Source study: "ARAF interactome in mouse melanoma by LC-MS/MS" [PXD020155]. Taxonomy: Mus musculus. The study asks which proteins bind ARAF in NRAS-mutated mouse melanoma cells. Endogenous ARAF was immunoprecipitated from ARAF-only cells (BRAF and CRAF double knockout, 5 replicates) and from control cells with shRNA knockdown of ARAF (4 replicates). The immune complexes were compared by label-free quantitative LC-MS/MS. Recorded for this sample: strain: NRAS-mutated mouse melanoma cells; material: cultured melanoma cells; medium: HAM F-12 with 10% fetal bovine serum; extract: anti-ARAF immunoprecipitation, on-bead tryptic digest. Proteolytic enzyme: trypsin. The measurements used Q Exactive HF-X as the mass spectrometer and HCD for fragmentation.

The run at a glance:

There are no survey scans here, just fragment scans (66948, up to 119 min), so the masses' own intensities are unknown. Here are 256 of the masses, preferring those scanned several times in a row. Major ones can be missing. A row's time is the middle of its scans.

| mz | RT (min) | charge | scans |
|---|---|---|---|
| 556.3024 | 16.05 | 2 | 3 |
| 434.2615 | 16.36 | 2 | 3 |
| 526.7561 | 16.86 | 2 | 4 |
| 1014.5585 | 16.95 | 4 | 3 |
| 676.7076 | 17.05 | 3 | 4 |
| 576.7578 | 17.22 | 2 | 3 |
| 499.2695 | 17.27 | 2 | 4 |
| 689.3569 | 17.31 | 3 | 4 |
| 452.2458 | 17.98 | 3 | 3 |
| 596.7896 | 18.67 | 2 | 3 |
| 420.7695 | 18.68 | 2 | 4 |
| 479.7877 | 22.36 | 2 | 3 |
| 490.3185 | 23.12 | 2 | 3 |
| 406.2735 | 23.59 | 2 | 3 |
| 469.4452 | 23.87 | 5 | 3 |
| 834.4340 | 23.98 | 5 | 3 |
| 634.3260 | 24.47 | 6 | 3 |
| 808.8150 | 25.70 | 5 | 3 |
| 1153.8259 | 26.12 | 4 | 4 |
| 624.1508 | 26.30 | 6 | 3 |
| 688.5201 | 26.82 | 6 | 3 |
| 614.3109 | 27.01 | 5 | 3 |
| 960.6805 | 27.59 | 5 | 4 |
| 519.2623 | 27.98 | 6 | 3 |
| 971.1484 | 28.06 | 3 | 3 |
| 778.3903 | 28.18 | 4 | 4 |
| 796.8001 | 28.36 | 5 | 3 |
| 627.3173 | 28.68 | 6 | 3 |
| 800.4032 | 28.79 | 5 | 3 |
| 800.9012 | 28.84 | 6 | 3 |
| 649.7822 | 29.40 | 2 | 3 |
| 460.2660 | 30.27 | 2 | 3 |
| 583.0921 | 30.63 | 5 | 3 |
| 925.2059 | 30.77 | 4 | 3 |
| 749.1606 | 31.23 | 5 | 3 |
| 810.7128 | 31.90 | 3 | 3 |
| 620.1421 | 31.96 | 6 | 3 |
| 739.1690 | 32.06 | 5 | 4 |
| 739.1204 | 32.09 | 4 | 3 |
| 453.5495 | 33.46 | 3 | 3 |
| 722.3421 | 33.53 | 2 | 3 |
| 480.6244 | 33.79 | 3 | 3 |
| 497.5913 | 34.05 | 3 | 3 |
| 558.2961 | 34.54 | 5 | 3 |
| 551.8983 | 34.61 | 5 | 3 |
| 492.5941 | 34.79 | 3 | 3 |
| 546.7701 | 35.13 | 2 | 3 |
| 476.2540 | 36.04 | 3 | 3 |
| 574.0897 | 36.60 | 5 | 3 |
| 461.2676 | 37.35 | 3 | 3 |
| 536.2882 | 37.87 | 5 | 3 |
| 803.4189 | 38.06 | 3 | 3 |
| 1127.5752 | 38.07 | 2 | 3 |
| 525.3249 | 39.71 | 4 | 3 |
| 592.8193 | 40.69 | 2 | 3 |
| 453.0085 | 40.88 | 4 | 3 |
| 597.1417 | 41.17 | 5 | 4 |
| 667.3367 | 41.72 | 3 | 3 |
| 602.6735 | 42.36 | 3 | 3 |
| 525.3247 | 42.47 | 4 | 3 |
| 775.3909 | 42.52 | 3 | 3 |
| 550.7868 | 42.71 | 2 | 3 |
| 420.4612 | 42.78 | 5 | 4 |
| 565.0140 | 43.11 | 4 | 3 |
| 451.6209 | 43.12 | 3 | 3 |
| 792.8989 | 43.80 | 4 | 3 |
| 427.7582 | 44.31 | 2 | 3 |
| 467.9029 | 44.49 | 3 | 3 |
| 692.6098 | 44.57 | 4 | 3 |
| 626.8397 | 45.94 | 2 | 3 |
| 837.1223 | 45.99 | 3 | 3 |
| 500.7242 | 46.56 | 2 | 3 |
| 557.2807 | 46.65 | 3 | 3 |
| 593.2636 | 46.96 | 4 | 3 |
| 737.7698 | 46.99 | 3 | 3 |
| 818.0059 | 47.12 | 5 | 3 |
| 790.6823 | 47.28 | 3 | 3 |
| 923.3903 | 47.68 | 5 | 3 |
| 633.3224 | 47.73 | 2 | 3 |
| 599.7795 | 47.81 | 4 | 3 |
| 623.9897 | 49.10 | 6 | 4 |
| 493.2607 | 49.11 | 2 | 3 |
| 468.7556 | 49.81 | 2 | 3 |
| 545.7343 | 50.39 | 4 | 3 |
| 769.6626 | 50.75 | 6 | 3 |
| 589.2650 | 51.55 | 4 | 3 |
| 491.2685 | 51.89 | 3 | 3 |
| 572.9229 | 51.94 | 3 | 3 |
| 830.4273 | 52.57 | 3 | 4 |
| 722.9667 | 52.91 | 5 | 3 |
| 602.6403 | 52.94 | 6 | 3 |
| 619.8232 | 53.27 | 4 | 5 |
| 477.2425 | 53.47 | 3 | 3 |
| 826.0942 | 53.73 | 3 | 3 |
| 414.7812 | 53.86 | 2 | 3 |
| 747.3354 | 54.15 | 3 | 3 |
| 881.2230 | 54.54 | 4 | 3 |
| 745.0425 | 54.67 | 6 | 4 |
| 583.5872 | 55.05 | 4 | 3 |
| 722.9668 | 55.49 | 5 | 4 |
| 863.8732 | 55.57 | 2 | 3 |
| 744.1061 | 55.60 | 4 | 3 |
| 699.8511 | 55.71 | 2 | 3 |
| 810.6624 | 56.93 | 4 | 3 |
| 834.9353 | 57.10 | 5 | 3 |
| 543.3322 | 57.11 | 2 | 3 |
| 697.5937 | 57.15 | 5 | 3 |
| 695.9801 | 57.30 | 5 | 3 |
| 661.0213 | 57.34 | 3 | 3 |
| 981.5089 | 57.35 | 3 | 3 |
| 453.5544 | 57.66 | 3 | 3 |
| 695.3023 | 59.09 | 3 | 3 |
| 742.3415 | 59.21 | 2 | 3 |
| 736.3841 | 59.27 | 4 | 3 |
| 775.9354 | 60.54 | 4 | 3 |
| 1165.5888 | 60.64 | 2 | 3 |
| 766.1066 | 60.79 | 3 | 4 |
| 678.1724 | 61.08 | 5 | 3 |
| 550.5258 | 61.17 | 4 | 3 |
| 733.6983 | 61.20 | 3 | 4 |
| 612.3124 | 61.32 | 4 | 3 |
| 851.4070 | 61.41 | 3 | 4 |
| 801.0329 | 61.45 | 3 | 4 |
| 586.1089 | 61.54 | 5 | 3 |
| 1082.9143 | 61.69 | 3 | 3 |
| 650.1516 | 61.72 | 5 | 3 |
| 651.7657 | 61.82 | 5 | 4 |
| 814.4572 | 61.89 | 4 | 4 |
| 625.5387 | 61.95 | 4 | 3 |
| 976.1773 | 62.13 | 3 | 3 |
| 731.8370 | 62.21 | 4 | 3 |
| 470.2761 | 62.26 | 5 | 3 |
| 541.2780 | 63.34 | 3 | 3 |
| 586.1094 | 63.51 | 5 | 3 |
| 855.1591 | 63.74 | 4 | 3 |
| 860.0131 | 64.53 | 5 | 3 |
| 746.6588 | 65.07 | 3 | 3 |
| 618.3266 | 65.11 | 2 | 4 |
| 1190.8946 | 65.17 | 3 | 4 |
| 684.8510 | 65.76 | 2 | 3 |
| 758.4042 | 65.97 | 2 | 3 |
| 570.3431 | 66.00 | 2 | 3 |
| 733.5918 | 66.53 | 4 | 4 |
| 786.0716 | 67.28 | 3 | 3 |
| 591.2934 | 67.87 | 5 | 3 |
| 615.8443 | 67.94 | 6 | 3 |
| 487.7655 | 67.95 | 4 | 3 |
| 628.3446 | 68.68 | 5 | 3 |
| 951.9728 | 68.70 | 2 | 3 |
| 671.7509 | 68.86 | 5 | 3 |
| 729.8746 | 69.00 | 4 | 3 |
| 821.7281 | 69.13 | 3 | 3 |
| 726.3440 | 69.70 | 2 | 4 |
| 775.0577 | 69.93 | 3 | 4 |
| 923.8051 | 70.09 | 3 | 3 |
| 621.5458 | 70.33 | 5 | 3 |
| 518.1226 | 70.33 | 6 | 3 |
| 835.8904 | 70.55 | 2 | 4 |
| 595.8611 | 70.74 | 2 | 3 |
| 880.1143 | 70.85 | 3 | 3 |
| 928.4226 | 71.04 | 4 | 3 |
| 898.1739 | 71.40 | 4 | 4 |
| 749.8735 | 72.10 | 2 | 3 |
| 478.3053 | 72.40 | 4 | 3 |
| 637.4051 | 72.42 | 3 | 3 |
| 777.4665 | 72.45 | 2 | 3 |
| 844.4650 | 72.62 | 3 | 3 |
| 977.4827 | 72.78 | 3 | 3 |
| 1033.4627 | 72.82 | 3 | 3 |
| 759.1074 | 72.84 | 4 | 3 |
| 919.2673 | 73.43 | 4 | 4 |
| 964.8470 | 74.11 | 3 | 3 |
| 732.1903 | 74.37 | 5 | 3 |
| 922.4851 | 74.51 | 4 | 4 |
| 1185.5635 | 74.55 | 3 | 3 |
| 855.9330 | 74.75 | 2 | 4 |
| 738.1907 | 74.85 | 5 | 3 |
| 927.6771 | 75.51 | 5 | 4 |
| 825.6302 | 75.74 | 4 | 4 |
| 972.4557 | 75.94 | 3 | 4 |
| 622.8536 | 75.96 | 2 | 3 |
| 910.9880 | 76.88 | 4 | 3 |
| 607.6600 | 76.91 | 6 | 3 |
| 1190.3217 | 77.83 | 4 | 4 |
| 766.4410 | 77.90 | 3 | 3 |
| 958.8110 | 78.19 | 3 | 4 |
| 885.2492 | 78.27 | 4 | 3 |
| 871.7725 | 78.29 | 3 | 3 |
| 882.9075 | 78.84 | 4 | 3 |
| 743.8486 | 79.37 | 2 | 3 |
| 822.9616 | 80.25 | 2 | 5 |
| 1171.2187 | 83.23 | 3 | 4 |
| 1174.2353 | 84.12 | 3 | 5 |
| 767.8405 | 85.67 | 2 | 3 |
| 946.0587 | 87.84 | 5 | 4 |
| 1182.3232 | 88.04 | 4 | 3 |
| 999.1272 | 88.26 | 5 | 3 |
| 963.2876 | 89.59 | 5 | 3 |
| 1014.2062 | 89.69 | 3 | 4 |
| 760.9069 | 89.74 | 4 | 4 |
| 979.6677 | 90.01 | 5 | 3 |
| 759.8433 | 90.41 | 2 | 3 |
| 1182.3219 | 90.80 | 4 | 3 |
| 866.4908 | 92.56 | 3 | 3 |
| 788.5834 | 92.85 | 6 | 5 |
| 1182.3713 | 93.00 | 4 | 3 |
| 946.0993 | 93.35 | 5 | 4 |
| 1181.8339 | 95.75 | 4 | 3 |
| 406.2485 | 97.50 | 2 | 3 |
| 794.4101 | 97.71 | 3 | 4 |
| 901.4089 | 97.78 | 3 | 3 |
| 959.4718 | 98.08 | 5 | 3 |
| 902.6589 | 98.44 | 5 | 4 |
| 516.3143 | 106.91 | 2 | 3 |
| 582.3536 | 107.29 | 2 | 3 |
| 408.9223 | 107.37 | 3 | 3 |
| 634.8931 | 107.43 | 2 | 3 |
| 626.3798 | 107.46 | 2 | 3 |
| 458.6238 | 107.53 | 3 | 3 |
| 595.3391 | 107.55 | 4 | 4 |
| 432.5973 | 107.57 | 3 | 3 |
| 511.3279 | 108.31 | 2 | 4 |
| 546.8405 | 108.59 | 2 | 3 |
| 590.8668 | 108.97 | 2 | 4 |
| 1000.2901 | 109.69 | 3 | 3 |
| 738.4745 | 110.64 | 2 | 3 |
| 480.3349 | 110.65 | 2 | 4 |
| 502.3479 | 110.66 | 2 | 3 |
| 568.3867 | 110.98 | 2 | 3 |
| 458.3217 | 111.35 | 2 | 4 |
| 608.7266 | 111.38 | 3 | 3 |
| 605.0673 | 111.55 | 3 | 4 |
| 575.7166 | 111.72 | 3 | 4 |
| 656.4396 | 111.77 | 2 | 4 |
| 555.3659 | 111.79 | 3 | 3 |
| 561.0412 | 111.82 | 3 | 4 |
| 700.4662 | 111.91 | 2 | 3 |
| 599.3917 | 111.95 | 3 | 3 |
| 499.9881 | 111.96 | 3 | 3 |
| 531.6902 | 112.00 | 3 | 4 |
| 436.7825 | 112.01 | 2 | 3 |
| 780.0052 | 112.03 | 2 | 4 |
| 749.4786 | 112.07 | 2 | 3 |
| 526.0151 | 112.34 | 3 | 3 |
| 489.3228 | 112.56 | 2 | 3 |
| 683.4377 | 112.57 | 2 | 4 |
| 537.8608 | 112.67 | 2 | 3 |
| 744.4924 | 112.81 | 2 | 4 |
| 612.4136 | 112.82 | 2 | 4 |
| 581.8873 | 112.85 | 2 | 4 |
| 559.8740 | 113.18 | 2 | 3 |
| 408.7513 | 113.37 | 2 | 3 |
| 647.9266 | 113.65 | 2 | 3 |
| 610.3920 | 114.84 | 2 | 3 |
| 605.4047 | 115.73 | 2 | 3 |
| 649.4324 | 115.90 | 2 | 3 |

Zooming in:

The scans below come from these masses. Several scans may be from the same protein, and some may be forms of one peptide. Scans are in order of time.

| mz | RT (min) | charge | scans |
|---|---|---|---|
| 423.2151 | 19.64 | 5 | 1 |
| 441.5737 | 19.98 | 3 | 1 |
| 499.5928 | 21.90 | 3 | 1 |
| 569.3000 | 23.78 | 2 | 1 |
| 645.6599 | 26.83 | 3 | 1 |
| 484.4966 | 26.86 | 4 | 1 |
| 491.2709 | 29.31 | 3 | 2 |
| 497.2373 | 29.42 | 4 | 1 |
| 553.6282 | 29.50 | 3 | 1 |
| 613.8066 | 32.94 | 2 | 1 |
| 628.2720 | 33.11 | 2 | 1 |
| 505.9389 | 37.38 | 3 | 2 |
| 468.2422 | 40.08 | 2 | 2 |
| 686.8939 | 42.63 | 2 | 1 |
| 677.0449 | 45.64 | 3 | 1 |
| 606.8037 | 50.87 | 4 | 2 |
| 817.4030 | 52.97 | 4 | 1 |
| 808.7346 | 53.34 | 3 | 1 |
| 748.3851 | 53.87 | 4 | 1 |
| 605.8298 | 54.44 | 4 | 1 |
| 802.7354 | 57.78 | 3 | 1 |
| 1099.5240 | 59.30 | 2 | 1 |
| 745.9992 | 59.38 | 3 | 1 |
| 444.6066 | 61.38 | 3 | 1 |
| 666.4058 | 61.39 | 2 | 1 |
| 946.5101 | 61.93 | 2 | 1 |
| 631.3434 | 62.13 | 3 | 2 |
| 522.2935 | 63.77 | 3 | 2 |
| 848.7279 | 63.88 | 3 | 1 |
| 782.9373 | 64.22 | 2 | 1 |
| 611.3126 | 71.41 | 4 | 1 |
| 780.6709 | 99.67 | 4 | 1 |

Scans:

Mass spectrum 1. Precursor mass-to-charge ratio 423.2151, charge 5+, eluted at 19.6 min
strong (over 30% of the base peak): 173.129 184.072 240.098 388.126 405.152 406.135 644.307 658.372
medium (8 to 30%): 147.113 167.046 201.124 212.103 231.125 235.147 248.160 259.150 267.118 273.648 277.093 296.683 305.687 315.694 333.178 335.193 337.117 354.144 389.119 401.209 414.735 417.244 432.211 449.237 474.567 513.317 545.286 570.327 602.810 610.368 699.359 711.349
Leading candidate: KHLDTKENTHFSQPNSTK
Confidence in the match: fairly high
From: Fragile X messenger ribonucleoprotein 1 (Fmr1, P35922)
Peaks accounted for:
147.113  y1
248.160  y2
273.648  y5^2
335.193  y3
432.211  y4-NH3
449.237  y4
602.810  b10^2
711.349  b12-NH3^2

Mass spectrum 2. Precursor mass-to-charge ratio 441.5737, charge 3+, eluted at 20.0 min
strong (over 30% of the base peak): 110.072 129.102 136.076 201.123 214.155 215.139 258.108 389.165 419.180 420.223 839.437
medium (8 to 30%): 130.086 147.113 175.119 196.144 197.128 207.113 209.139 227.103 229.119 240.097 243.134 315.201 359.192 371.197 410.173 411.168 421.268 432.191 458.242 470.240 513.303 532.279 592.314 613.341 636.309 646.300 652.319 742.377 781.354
Leading candidate: LEQIPEGSHKGK
Confidence in the match: high
From: Microtubule-associated protein (Map4, E9PZ43)
Peaks accounted for:
110.072  H immonium
129.102  y1-H2O
130.086  y1-NH3
147.113  y1
215.139  a2
243.134  b2
315.201  y3-NH3
420.223  y8^2
532.279  y10-NH3^2
613.341  y6
636.309  internal PEGSHK
742.377  y7
839.437  y8

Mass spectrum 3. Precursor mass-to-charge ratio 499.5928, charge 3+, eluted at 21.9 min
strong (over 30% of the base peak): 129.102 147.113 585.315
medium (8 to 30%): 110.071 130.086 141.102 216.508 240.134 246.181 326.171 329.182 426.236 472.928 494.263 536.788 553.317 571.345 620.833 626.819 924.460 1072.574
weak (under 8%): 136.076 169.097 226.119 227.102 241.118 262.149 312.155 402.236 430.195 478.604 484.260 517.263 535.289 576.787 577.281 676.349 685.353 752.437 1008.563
Leading candidate: MIRNISQHDGPTK
Confidence in the match: fairly high
From: Kinesin-associated protein 3 (Kifap3, P70188)
Peaks accounted for:
110.071  H immonium
129.102  y1-H2O
130.086  y1-NH3
147.113  y1
402.236  y4
517.263  y5
576.787  b10^2
626.819  y11^2
Likely interfering peptide: KEAPPM(+15.99)EKPEVVK, 3+, precursor 499.94. Ions: y2 246.181, b3 329.182, b4 426.236, y5 571.345, y9 1072.574

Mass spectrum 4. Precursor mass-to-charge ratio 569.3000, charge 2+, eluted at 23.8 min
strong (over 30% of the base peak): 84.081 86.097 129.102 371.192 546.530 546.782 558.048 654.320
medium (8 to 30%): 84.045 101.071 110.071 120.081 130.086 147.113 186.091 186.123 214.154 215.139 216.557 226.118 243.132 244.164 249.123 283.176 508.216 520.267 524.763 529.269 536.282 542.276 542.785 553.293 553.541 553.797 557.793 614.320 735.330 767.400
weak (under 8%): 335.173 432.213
Compared with scan 2, this peptide measures about 185.11 Da lighter. Shared peaks include that scan's b2 and y1. Shifted by that mass: scan 2's y8 to 654.320 (y6 here).
Leading candidate: LEQIPEGSHK
Confidence in the match: high
From: Microtubule-associated protein (Map4, E9PZ43)
Peaks accounted for:
84.045  E-H2O immonium
84.081  K-NH3 immonium
86.097  L/I immonium
101.071  Q immonium
110.071  H immonium
129.102  y1-H2O
130.086  y1-NH3
147.113  y1
215.139  a2
243.132  b2
371.192  b3
508.216  internal PEGSH
654.320  y6
767.400  b7

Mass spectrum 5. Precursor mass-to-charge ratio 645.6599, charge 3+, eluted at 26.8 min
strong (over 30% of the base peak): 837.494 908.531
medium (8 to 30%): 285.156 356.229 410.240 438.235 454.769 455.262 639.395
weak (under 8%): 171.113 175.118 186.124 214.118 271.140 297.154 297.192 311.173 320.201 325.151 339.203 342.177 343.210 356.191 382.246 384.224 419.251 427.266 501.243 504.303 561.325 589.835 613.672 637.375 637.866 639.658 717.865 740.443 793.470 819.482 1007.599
Leading candidate: GRTADGSLQSASSEGSRLR
Confidence in the match: low
From: Fragile X messenger ribonucleoprotein 1 (Fmr1, P35922), if the peptide is right
Peaks accounted for:
175.118  y1
501.243  b5
639.658  p-H2O^3
717.865  y14^2
Likely interfering peptide: LGNVAPTPAKPAR, 2+, precursor 646.38. Ions: b2 171.113, b3 285.156, y3 343.210, b4 384.224, b5 455.262, y6 639.395, y7 740.443, y8 837.494, y9 908.531, y10 1007.599

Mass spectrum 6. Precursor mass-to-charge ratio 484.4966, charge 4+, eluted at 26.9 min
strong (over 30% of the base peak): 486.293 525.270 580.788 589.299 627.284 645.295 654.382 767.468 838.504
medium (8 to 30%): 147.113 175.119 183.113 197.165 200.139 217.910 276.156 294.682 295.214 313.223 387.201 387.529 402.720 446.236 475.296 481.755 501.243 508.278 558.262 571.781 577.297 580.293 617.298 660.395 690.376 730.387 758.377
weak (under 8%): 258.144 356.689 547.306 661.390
Leading candidate: GRTADGSLQSASSEGSRLR
Confidence in the match: high
From: Fragile X messenger ribonucleoprotein 1 (Fmr1, P35922)
Peaks accounted for:
175.119  y1
258.144  internal GSL
294.682  y5^2
402.720  y7^2
446.236  y8^2
481.755  y9^2
501.243  b5
525.270  y10^2
558.262  b6
580.293  y11-H2O^2
580.788  y11-NH3^2
589.299  y11^2
617.298  a7
627.284  b7-H2O
645.295  b7
730.387  a8
758.377  b8

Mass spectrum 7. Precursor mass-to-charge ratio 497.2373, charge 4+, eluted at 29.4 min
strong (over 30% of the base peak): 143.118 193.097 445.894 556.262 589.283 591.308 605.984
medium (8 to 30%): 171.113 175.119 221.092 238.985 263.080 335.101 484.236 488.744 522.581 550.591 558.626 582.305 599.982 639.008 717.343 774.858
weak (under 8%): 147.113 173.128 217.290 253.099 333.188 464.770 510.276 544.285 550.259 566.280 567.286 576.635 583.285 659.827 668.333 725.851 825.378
Leading candidate: GYVTDDGQGMGR(+14.02)GSRPYR
Confidence in the match: very low
Not ruled out: GYVTDDGQGMGRGSR(+14.02)PYR, very low
The peaks do not settle the modification site.
From: Fragile X messenger ribonucleoprotein 1 (Fmr1, P35922), if the peptide is right
Peaks accounted for, assuming the first:
175.119  y1
193.097  a2
221.092  b2
445.894  y12^3
484.236  y13^3
522.581  y14^3
550.259  b16^3
550.591  b16^3 isotope
556.262  y15^3
567.286  y10-NH3^2
589.283  y16^3
659.827  y12-NH3^2
668.333  y12^2
717.343  y13-NH3^2
725.851  y13^2
774.858  y14-NH3^2
825.378  y15-NH3^2

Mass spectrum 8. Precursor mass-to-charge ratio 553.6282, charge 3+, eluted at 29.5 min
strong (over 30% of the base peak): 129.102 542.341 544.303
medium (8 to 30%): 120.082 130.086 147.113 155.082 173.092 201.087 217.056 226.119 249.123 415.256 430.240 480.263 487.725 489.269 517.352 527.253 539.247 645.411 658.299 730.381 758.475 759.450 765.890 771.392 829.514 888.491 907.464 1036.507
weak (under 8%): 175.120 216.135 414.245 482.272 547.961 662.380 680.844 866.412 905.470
Leading candidate: KAVDEDLENQTLRK
Confidence in the match: high
From: Kinesin-associated protein 3 (Kifap3, P70188)
Peaks accounted for:
129.102  y1-H2O
130.086  y1-NH3
147.113  y1
517.352  y4
547.961  p-NH3^3
645.411  y5
658.299  b6
680.844  y11^2
730.381  y12^2
759.450  y6
765.890  y13^2
771.392  b7
888.491  y7

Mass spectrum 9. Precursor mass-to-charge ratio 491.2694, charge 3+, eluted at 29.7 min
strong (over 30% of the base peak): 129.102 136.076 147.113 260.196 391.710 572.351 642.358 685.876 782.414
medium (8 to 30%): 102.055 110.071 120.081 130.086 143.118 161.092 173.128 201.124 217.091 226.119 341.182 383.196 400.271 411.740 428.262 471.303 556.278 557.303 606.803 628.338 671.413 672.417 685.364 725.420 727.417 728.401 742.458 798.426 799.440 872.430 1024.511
Leading candidate: TSGLRPMEPKDIK
Confidence in the match: high
From: Glycylpeptide N-tetradecanoyltransferase 2 (Nmt2, O70311)
Peaks accounted for:
102.055  E immonium
129.102  y1-H2O
130.086  y1-NH3
147.113  y1
161.092  a2
260.196  y2
341.182  b4-H2O
557.303  y9^2
606.803  b11^2
642.358  y11^2
685.876  y12^2
872.430  b8

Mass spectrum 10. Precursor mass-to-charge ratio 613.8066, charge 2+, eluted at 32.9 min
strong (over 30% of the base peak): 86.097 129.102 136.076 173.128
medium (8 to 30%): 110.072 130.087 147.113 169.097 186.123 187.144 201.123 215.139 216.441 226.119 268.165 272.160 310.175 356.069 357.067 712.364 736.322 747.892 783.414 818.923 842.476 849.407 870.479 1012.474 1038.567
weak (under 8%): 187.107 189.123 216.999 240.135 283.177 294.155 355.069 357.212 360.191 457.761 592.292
Leading candidate: LTYLSSHDYK
Confidence in the match: high
From: Target of rapamycin complex 2 subunit MAPKAP1 (Mapkap1, Q8BKH7)
Peaks accounted for:
86.097  L/I immonium
110.072  H immonium
129.102  y1-H2O
130.087  y1-NH3
136.076  Y immonium
147.113  y1
187.144  a2
215.139  b2
310.175  y2
360.191  b3-H2O
736.322  y6
849.407  y7
1012.474  y8

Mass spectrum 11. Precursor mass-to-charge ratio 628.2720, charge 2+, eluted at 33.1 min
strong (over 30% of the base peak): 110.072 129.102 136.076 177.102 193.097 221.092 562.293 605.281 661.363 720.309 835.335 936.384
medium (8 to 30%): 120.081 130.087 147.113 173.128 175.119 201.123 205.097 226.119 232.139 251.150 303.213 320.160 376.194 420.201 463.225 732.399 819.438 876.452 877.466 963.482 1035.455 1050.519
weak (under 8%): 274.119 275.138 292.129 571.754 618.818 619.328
Leading candidate: GYVTDDGQGMGR
Confidence in the match: high
From: Fragile X messenger ribonucleoprotein 1 (Fmr1, P35922)
Peaks accounted for:
136.076  Y immonium
173.128  internal VT-CO
175.119  y1
193.097  a2
201.123  internal VT
221.092  b2
232.139  y2
320.160  b3
420.201  y4
605.281  y6
720.309  y7
835.335  y8
936.384  y9
1035.455  y10

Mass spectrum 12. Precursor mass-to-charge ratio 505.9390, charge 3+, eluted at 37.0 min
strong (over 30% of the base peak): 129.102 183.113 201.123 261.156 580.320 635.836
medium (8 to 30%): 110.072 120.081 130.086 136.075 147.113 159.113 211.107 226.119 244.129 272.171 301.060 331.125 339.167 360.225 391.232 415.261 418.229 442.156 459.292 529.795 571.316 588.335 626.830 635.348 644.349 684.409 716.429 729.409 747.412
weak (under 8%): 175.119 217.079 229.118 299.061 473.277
Leading candidate: EVQTNDLKEVVNK
Confidence in the match: high
From: Small ribosomal subunit protein eS1 (Rps3a, P97351)
Peaks accounted for:
129.102  y1-H2O
130.086  y1-NH3
147.113  y1
201.123  a2
211.107  b2-H2O
229.118  b2
244.129  y2-NH3
261.156  y2
331.125  internal TND
339.167  b3-H2O
360.225  y3
415.261  y7^2
459.292  y4
529.795  y9^2
580.320  y10^2
588.335  y5
635.348  y11-H2O^2
635.836  y11-NH3^2
644.349  y11^2
716.429  y6

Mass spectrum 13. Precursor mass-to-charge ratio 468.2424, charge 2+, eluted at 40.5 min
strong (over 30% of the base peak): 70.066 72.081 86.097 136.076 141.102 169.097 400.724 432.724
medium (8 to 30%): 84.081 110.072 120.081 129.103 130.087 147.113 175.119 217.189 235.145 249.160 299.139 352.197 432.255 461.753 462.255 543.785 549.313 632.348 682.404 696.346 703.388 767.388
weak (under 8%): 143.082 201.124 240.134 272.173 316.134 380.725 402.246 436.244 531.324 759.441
Leading candidate: APAM(+15.99)FNIR
Confidence in the match: high
From: Small ribosomal subunit protein eS1 (Rps3a, P97351)
Peaks accounted for:
70.066  P immonium
86.097  L/I immonium
120.081  F immonium
141.102  a2
169.097  b2
175.119  y1
240.134  b3
316.134  internal PAM(+15.99)
400.724  y7-CH4SO^2
402.246  y3
432.724  y7^2
436.244  p-CH4SO^2
549.313  y4
632.348  y5-CH4SO
696.346  y5
703.388  y6-CH4SO
767.388  y6

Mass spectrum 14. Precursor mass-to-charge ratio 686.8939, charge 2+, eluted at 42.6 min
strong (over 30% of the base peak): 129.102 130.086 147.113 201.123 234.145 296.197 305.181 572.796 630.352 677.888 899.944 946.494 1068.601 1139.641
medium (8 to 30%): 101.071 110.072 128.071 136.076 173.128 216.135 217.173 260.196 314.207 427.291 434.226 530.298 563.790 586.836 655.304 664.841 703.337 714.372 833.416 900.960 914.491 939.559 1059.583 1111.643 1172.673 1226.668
Leading candidate: LSLILRNEEASK
Confidence in the match: high
From: Fragile X messenger ribonucleoprotein 1 (Fmr1, P35922)
Peaks accounted for:
129.102  y1-H2O
130.086  y1-NH3
147.113  y1
173.128  a2
201.123  b2
216.135  y2-H2O
234.145  y2
296.197  b3-H2O
305.181  y3
314.207  b3
427.291  b4
434.226  y4
530.298  y9^2
586.836  y10^2
630.352  y11^2
677.888  p-H2O^2
833.416  y7
939.559  b8
946.494  y8
1059.583  y9
1068.601  b9
1111.643  a10
1139.641  b10
1172.673  y10
1226.668  b11

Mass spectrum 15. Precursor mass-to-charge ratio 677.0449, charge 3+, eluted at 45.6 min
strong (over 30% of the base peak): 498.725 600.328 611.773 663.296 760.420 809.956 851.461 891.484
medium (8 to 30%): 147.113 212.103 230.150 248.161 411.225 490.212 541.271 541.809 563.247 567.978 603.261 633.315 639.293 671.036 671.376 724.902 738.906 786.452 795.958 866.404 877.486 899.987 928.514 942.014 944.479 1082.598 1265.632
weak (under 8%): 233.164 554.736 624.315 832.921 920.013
Leading candidate: RNELVIRVQPNEAVYTK
Confidence in the match: fairly high
From: Glucose-6-phosphate 1-dehydrogenase X (G6pdx, Q00612)
Peaks accounted for:
147.113  y1
230.150  y2-H2O
248.161  y2
411.225  y3
671.036  p-H2O^3
671.376  p-NH3^3
724.902  b12^2
760.420  b13^2
809.956  b14^2
891.484  b15^2
942.014  b16^2

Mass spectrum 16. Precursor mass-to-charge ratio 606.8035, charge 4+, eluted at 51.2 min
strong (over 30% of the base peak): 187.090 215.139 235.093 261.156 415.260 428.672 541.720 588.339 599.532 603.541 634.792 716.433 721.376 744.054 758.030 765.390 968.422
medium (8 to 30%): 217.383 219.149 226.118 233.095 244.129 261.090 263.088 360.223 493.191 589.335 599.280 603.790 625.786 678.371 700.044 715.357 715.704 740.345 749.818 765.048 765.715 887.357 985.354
Relative to scan 12, the neutral mass is about 908.39 Da heavier. The peaks in common include that scan's y2, y3, y5, y6 and y7^2.
Leading candidate: MMEIM(+15.99)TREVQTNDLKEVVNK
Confidence in the match: fairly high
From: Small ribosomal subunit protein eS1 (Rps3a, P97351)
Peaks accounted for:
235.093  a2
244.129  y2-NH3
261.156  y2
263.088  b2
360.223  y3
415.260  y7^2
588.339  y5
678.371  y17^3
716.433  y6
721.376  y18^3
765.048  y19^3
765.390  y19^3 isotope

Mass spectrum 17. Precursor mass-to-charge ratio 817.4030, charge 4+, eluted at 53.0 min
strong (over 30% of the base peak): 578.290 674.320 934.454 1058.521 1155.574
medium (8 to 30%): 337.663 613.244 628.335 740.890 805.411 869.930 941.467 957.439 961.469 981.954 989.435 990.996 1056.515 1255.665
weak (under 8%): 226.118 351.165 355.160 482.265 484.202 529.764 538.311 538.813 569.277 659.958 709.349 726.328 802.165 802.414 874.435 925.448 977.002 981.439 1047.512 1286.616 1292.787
Leading candidate: VRIEAENEKSVPQEEEIMPPSSLPSNNSR
Confidence in the match: fairly high
From: Fragile X messenger ribonucleoprotein 1 (Fmr1, P35922)
Peaks accounted for:
226.118  internal PQ
337.663  y6^2
355.160  internal PQE
484.202  internal PQEE
529.764  y10^2
578.290  y11^2
613.244  internal PQEEE
628.335  b11^2
674.320  y6
726.328  internal PQEEEI
740.890  b13^2
805.411  b14^2
869.930  b15^2
874.435  y8
925.448  b16-H2O^2
934.454  b16^2
941.467  b8
961.469  y9
990.996  b17^2
1047.512  b18-H2O^2
1056.515  b18^2
1058.521  y10
1155.574  y11
1255.665  b11
1286.616  y12

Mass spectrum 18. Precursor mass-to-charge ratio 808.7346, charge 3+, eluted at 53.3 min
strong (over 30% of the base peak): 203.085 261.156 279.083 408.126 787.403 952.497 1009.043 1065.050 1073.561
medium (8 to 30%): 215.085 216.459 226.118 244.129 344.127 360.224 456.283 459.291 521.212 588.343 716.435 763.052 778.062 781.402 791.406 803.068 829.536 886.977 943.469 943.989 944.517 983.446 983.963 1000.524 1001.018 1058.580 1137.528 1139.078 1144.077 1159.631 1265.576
The same neutral mass as scan 16, at another charge, but 2 min later. A modification may sit on another residue here, which would move the fragments between the two sites. Recurring here: scan 16's y2, y3, y5 and y6.
Leading candidate: M(+15.99)MEIMTREVQTNDLKEVVNK
Confidence in the match: medium
Not ruled out: MM(+15.99)EIMTREVQTNDLKEVVNK, very low
The peaks do not settle the modification site.
From: Small ribosomal subunit protein eS1 (Rps3a, P97351)
Peaks accounted for, assuming the first:
215.085  b2-CH4SO
244.129  y2-NH3
261.156  y2
279.083  b2
344.127  b3-CH4SO
360.224  y3
408.126  b3
456.283  internal KEVV
459.291  y4
521.212  b4
588.343  y5
716.435  y6
787.403  p-CH4SO^3
803.068  p-NH3^3
886.977  y15^2
943.989  y16-NH3^2
952.497  y16^2
983.446  b16^2
1000.524  y17-NH3^2
1001.018  y17-NH3^2 isotope
1009.043  y17^2
1058.580  y9
1065.050  y18-NH3^2
1073.561  y18^2
1137.528  b9
1139.078  y19^2
1159.631  y10
1265.576  b10

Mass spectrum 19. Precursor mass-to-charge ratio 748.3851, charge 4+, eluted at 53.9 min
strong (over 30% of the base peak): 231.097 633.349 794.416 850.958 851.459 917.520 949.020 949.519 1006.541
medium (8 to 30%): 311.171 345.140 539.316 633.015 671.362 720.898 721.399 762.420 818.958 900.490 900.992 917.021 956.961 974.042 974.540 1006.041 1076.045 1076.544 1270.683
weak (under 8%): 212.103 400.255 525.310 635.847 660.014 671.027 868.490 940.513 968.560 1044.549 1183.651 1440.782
Leading candidate: IDREKPQPIPYVYGSRGPTEADELMK picked at isotope +1
Confidence in the match: very low
From: Glucose-6-phosphate 1-dehydrogenase X (G6pdx, Q00612), if the peptide is right
Peaks accounted for:
539.316  b9^2
721.399  b6-H2O
956.961  y17^2

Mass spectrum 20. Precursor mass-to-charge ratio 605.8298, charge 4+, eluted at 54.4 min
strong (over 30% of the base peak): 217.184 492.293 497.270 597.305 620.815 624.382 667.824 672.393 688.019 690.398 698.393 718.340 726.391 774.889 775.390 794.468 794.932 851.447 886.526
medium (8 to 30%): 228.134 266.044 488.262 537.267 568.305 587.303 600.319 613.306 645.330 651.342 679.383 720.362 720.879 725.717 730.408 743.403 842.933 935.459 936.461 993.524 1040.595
Leading candidate: ARAEAGGLKEQELSWGLHQIVK
Confidence in the match: fairly high
From: N-terminal kinase-like protein (Scyl1, Q9EQC5)
Peaks accounted for:
228.134  internal GGL
492.293  internal LHQI
613.306  b7
620.815  b12^2
624.382  y5
645.330  b18^3
688.019  b19^3
698.393  a8
720.879  b14^2
725.717  b20^3
726.391  b8

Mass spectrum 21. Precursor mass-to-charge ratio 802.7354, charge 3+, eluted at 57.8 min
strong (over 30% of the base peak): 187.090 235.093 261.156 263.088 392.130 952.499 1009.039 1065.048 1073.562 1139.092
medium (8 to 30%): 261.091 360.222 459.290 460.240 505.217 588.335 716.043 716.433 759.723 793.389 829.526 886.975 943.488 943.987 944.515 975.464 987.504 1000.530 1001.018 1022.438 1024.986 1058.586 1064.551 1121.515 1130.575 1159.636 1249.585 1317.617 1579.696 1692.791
Leading candidate: unassigned

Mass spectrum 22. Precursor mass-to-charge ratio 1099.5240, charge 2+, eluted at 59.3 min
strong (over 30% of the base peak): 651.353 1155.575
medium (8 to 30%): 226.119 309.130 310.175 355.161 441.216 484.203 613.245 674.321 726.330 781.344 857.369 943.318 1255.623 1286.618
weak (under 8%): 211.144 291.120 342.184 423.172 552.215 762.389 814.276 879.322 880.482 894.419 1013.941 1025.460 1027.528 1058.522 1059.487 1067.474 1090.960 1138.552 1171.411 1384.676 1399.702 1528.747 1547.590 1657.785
Compared with scan 17, the neutral mass is about 1068.55 Da lighter. Recurring here: that scan's y6, y10, y11 and y12.
Leading candidate: SVPQEEEIMPPSSLPSNNSR
Confidence in the match: fairly high
From: Fragile X messenger ribonucleoprotein 1 (Fmr1, P35922)
Peaks accounted for:
211.144  internal LP
226.119  internal PQ
342.184  internal IMP
355.161  internal PQE
484.203  internal PQEE
613.245  internal PQEEE
674.321  y6
726.330  internal PQEEEI
894.419  b8-H2O
1025.460  b9-H2O
1058.522  y10
1138.552  y11-NH3
1155.575  y11
1286.618  y12
1399.702  y13
1528.747  y14
1657.785  y15

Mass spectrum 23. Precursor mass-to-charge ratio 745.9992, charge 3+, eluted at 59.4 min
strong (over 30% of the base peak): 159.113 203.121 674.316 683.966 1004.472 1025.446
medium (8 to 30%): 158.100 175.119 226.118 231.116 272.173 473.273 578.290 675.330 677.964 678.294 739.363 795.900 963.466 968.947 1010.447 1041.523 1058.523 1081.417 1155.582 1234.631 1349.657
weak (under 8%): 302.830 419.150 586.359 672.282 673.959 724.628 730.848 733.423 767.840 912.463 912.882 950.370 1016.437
Leading candidate: SVPQEEEIMPPSSLPSNNSR + a calcium ion in place of two protons (+37.947 Da) (site open)
Confidence in the match: low
From: Fragile X messenger ribonucleoprotein 1 (Fmr1, P35922), if the peptide is right
Peaks accounted for:
159.113  a2
175.119  y1
578.290  y11^2
674.316  y6
683.966  y18^3
912.882  y16^2
950.370  b8
1016.437  y18-H2O^2
1025.446  y18^2
1058.523  y10
1081.417  b9
1155.582  y11

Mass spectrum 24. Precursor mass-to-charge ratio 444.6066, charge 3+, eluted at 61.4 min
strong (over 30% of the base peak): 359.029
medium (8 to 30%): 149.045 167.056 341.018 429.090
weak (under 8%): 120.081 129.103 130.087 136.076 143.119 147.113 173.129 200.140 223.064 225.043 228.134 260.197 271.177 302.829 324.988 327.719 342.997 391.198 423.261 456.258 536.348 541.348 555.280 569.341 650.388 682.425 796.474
Leading candidate: AVRELINIYLK
Confidence in the match: fairly high
From: Glycylpeptide N-tetradecanoyltransferase 2 (Nmt2, O70311)
Peaks accounted for:
129.103  y1-H2O
130.087  y1-NH3
136.076  Y immonium
143.119  a2
147.113  y1
260.197  y2
423.261  y3
456.258  b4
536.348  y4
541.348  a5
569.341  b5
650.388  y5
682.425  b6
796.474  b7

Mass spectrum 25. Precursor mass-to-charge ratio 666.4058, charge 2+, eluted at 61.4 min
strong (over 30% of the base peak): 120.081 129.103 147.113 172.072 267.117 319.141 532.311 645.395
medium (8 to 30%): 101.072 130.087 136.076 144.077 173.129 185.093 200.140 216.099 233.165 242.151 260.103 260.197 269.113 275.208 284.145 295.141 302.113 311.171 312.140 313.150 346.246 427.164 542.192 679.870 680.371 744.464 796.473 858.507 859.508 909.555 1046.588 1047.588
The same neutral mass as scan 24, in a different charge state and at about the same time. Shared peaks include scan 24's b7, y1 and y2.
Leading candidate: AVRELINIYLK
Confidence in the match: fairly high
From: Glycylpeptide N-tetradecanoyltransferase 2 (Nmt2, O70311)
Peaks accounted for:
129.103  y1-H2O
130.087  y1-NH3
136.076  Y immonium
147.113  y1
260.197  y2
796.473  b7
909.555  b8

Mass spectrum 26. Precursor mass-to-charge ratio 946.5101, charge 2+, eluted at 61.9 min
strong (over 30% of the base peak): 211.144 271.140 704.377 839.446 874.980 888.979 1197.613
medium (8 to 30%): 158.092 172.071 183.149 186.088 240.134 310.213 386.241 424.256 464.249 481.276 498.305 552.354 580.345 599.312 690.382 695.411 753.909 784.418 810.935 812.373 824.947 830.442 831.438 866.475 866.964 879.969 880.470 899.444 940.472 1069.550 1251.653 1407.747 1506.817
Leading candidate: KEKPDSVDGLQPLVNGVP
Confidence in the match: high
From: Fragile X messenger ribonucleoprotein 1 (Fmr1, P35922)
Peaks accounted for:
172.071  internal NG
183.149  internal PL-CO
211.144  internal PL
240.134  b2-H2O
271.140  internal VNG
310.213  internal PLV
386.241  b3
424.256  internal PLVN
481.276  internal PLVNG
580.345  internal PLVNGV
599.312  b11^2
695.411  y7
704.377  b13^2
753.909  b14^2
784.418  b7
810.935  b15^2
830.442  b16-H2O^2
839.446  b16^2
879.969  b17-H2O^2
880.470  b17-NH3^2
888.979  b17^2
899.444  b8
1069.550  b10
1197.613  b11
1407.747  b13
1506.817  b14

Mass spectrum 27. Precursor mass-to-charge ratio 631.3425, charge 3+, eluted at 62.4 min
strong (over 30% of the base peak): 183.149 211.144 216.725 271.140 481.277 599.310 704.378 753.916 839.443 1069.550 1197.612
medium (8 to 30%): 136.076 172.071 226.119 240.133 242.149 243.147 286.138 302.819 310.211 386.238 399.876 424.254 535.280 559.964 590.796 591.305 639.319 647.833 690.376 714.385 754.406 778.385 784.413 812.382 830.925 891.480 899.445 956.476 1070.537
The same neutral mass as scan 26, in a different charge state and at about the same time. Recurring here: that scan's b7, b8, b10, b11, b11^2, b13^2, b14^2 and b16^2.
Leading candidate: KEKPDSVDGLQPLVNGVP
Confidence in the match: high
From: Fragile X messenger ribonucleoprotein 1 (Fmr1, P35922)
Peaks accounted for:
172.071  internal NG
183.149  internal PL-CO
211.144  internal PL
226.119  internal QP
240.133  b2-H2O
242.149  b4^2
271.140  internal VNG
286.138  internal DGL
310.211  internal PLV
386.238  b3
424.254  internal PLVN
481.277  internal PLVNG
535.280  b10^2
590.796  b11-NH3^2
599.310  b11^2
639.319  b12-NH3^2
647.833  b12^2
704.378  b13^2
753.916  b14^2
784.413  b7
830.925  b16-NH3^2
839.443  b16^2
899.445  b8
956.476  b9
1069.550  b10
1197.612  b11

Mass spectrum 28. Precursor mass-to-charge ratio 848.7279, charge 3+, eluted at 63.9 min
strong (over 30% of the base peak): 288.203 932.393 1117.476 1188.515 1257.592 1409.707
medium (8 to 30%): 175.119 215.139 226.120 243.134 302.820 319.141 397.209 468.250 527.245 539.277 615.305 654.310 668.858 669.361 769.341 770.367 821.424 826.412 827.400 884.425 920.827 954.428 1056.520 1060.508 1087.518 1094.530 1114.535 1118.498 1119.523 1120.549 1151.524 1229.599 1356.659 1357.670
Leading candidate: LEEFFARNSYVAGQYDDAASYK
Confidence in the match: high
From: Glucose-6-phosphate 1-dehydrogenase X (G6pdx, Q00612)
Peaks accounted for:
215.139  a2
243.134  b2
319.141  y6-NH3^2
397.209  y3
468.250  y4
539.277  y5
654.310  y6
769.341  y7
932.393  y8
1094.530  b9
1117.476  y10
1151.524  y20^2
1188.515  y11
1229.599  a10
1257.592  b10
1356.659  b11
1357.670  b11 isotope
1409.707  b12-H2O

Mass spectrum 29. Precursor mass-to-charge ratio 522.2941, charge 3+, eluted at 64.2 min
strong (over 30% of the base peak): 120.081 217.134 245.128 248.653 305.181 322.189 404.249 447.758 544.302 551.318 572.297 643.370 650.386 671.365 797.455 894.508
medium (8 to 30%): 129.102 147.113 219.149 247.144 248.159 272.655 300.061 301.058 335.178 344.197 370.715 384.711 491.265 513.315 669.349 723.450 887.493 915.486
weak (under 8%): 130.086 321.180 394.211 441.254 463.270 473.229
Leading candidate: VQRGMVPFVFVGTK
Confidence in the match: high
From: a variant or close relative of Fragile X messenger ribonucleoprotein 1 (Fmr1, P35922)
Peaks accounted for:
120.081  F immonium
129.102  y1-H2O
130.086  y1-NH3
147.113  y1
217.134  internal PF-CO
219.149  internal FV-CO
245.128  internal PF
247.144  internal FV
248.159  y2
305.181  y3
344.197  internal VPF
384.711  b7^2
394.211  internal FVF
404.249  y4
441.254  b4
447.758  y8^2
473.229  internal QRGM
491.265  internal PFVF
544.302  a5
551.318  y5
572.297  b5
643.370  a6
650.386  y6
671.365  b6
797.455  y7
887.493  a8
894.508  y8
915.486  b8

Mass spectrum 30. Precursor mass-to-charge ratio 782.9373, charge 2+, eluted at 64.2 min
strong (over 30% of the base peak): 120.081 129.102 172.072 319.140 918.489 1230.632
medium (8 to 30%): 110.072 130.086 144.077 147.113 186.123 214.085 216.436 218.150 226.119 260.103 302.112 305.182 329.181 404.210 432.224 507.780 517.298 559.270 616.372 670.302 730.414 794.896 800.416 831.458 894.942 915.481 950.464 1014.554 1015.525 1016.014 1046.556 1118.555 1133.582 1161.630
Same neutral mass as scan 29, in a different charge state and at about the same time. Shared peaks include scan 29's b8, y1 and y3.
Leading candidate: VQRGMVPFVFVGTK
Confidence in the match: fairly high
From: a variant or close relative of Fragile X messenger ribonucleoprotein 1 (Fmr1, P35922)
Peaks accounted for:
120.081  F immonium
129.102  y1-H2O
130.086  y1-NH3
147.113  y1
305.182  y3
507.780  b9^2
915.481  b8
1014.554  b9
1161.630  b10
Likely interfering peptide: NGFIQSLKDDPSQSTNVLGEAK, 3+, precursor 783.40. Ions: b2 172.072, y2 218.150, b3 319.140, b4 432.224, y5 517.298, y7 730.414, y8 831.458, y9 918.489, y11 1133.582, y12 1230.632

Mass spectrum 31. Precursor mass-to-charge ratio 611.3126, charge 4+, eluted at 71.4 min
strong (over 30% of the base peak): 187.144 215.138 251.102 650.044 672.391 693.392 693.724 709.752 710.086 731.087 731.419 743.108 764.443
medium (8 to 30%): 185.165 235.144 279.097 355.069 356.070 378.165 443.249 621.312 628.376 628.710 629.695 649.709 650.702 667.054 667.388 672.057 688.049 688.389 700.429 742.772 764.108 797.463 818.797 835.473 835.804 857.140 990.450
Leading candidate: LTDFLSFYTLPSTVMHHPAHK
Confidence in the match: low
From: Glycylpeptide N-tetradecanoyltransferase 2 (Nmt2, O70311), if the peptide is right
Peaks accounted for:
187.144  a2
215.138  b2
621.312  y11^2

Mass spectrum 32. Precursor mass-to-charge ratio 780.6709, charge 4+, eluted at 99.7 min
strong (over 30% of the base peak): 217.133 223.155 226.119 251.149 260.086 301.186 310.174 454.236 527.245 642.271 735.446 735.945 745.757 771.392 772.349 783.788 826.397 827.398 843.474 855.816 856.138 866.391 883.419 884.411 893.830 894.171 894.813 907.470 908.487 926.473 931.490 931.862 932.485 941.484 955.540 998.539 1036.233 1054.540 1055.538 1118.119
Leading candidate: unidentified

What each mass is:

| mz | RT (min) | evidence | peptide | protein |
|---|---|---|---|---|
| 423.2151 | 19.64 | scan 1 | KHLDTKENTHFSQPNSTK | Fmr1 |
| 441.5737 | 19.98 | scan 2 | LEQIPEGSHKGK | Map4 |
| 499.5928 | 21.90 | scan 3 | MIRNISQHDGPTK | Kifap3 |
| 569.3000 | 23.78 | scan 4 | LEQIPEGSHK | Map4 |
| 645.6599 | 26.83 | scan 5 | GRTADGSLQSASSEGSRLR (uncertain) | Fmr1, if the peptide is right |
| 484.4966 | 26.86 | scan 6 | GRTADGSLQSASSEGSRLR | Fmr1 |
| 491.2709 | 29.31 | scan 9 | TSGLRPMEPKDIK | Nmt2 |
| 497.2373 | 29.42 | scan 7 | GYVTDDGQGMGR(+14.02)GSRPYR (only a guess) | Fmr1, if the peptide is right |
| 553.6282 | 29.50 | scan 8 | KAVDEDLENQTLRK | Kifap3 |
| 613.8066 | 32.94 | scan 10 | LTYLSSHDYK | Mapkap1 |
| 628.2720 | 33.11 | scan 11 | GYVTDDGQGMGR | Fmr1 |
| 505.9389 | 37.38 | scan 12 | EVQTNDLKEVVNK | Rps3a |
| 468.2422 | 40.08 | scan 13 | APAM(+15.99)FNIR | Rps3a |
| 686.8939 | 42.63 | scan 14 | LSLILRNEEASK | Fmr1 |
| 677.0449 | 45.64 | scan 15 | RNELVIRVQPNEAVYTK | G6pdx |
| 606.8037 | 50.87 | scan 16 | MMEIM(+15.99)TREVQTNDLKEVVNK | Rps3a |
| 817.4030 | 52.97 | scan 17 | VRIEAENEKSVPQEEEIMPPSSLPSNNSR | Fmr1 |
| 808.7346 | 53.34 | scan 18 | M(+15.99)MEIMTREVQTNDLKEVVNK (site uncertain) | Rps3a |
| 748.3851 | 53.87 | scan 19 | IDREKPQPIPYVYGSRGPTEADELMK picked at isotope +1 (only a guess) | G6pdx, if the peptide is right |
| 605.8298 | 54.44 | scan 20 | ARAEAGGLKEQELSWGLHQIVK | Scyl1 |
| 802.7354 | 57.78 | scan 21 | not assigned | - |
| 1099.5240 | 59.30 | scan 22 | SVPQEEEIMPPSSLPSNNSR | Fmr1 |
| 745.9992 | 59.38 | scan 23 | SVPQEEEIMPPSSLPSNNSR, carrying a calcium ion in place of two protons (+37.947 Da) at an undetermined site (only a guess) | Fmr1, if the peptide is right |
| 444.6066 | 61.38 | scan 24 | AVRELINIYLK | Nmt2 |
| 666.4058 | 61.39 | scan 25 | AVRELINIYLK | Nmt2 |
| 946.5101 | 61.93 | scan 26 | KEKPDSVDGLQPLVNGVP | Fmr1 |
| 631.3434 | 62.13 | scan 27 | KEKPDSVDGLQPLVNGVP | Fmr1 |
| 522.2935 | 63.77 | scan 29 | VQRGMVPFVFVGTK | a variant or close relative of Fmr1 |
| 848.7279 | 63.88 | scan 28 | LEEFFARNSYVAGQYDDAASYK | G6pdx |
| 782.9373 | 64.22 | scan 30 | VQRGMVPFVFVGTK | a variant or close relative of Fmr1 |
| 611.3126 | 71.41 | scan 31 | LTDFLSFYTLPSTVMHHPAHK (uncertain) | Nmt2, if the peptide is right |
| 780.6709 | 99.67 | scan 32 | not assigned | - |

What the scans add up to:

- Scans 1, 6, 11, 14, 17, 22, 26, 27, 29 and 30: 8 peptides of Fragile X messenger ribonucleoprotein 1 (Fmr1, P35922) or of its close relatives. Scans 5, 7 and 23 may belong here too.
- Scans 2 and 4: 2 peptides of Microtubule-associated protein (Map4, E9PZ43). These scans cover residues 421-432 of its 933 residues.
- Scans 3 and 8: 2 peptides of Kinesin-associated protein 3 (Kifap3, P70188). These scans cover residues 246-259 and 486-498 of its 793 residues.
- Scans 9, 24 and 25: 2 peptides of Glycylpeptide N-tetradecanoyltransferase 2 (Nmt2, O70311). These scans cover residues 368-391 of its 529 residues. Scan 31 may belong here too.
- Scans 12, 13, 16 and 18: 3 peptides of Small ribosomal subunit protein eS1 (Rps3a, P97351). These scans cover residues 35-42 and 168-187 of its 264 residues.
- Scans 15 and 28: 2 peptides of Glucose-6-phosphate 1-dehydrogenase X (G6pdx, Q00612). These scans cover residues 98-119 and 387-403 of its 515 residues. Scan 19 may belong here too.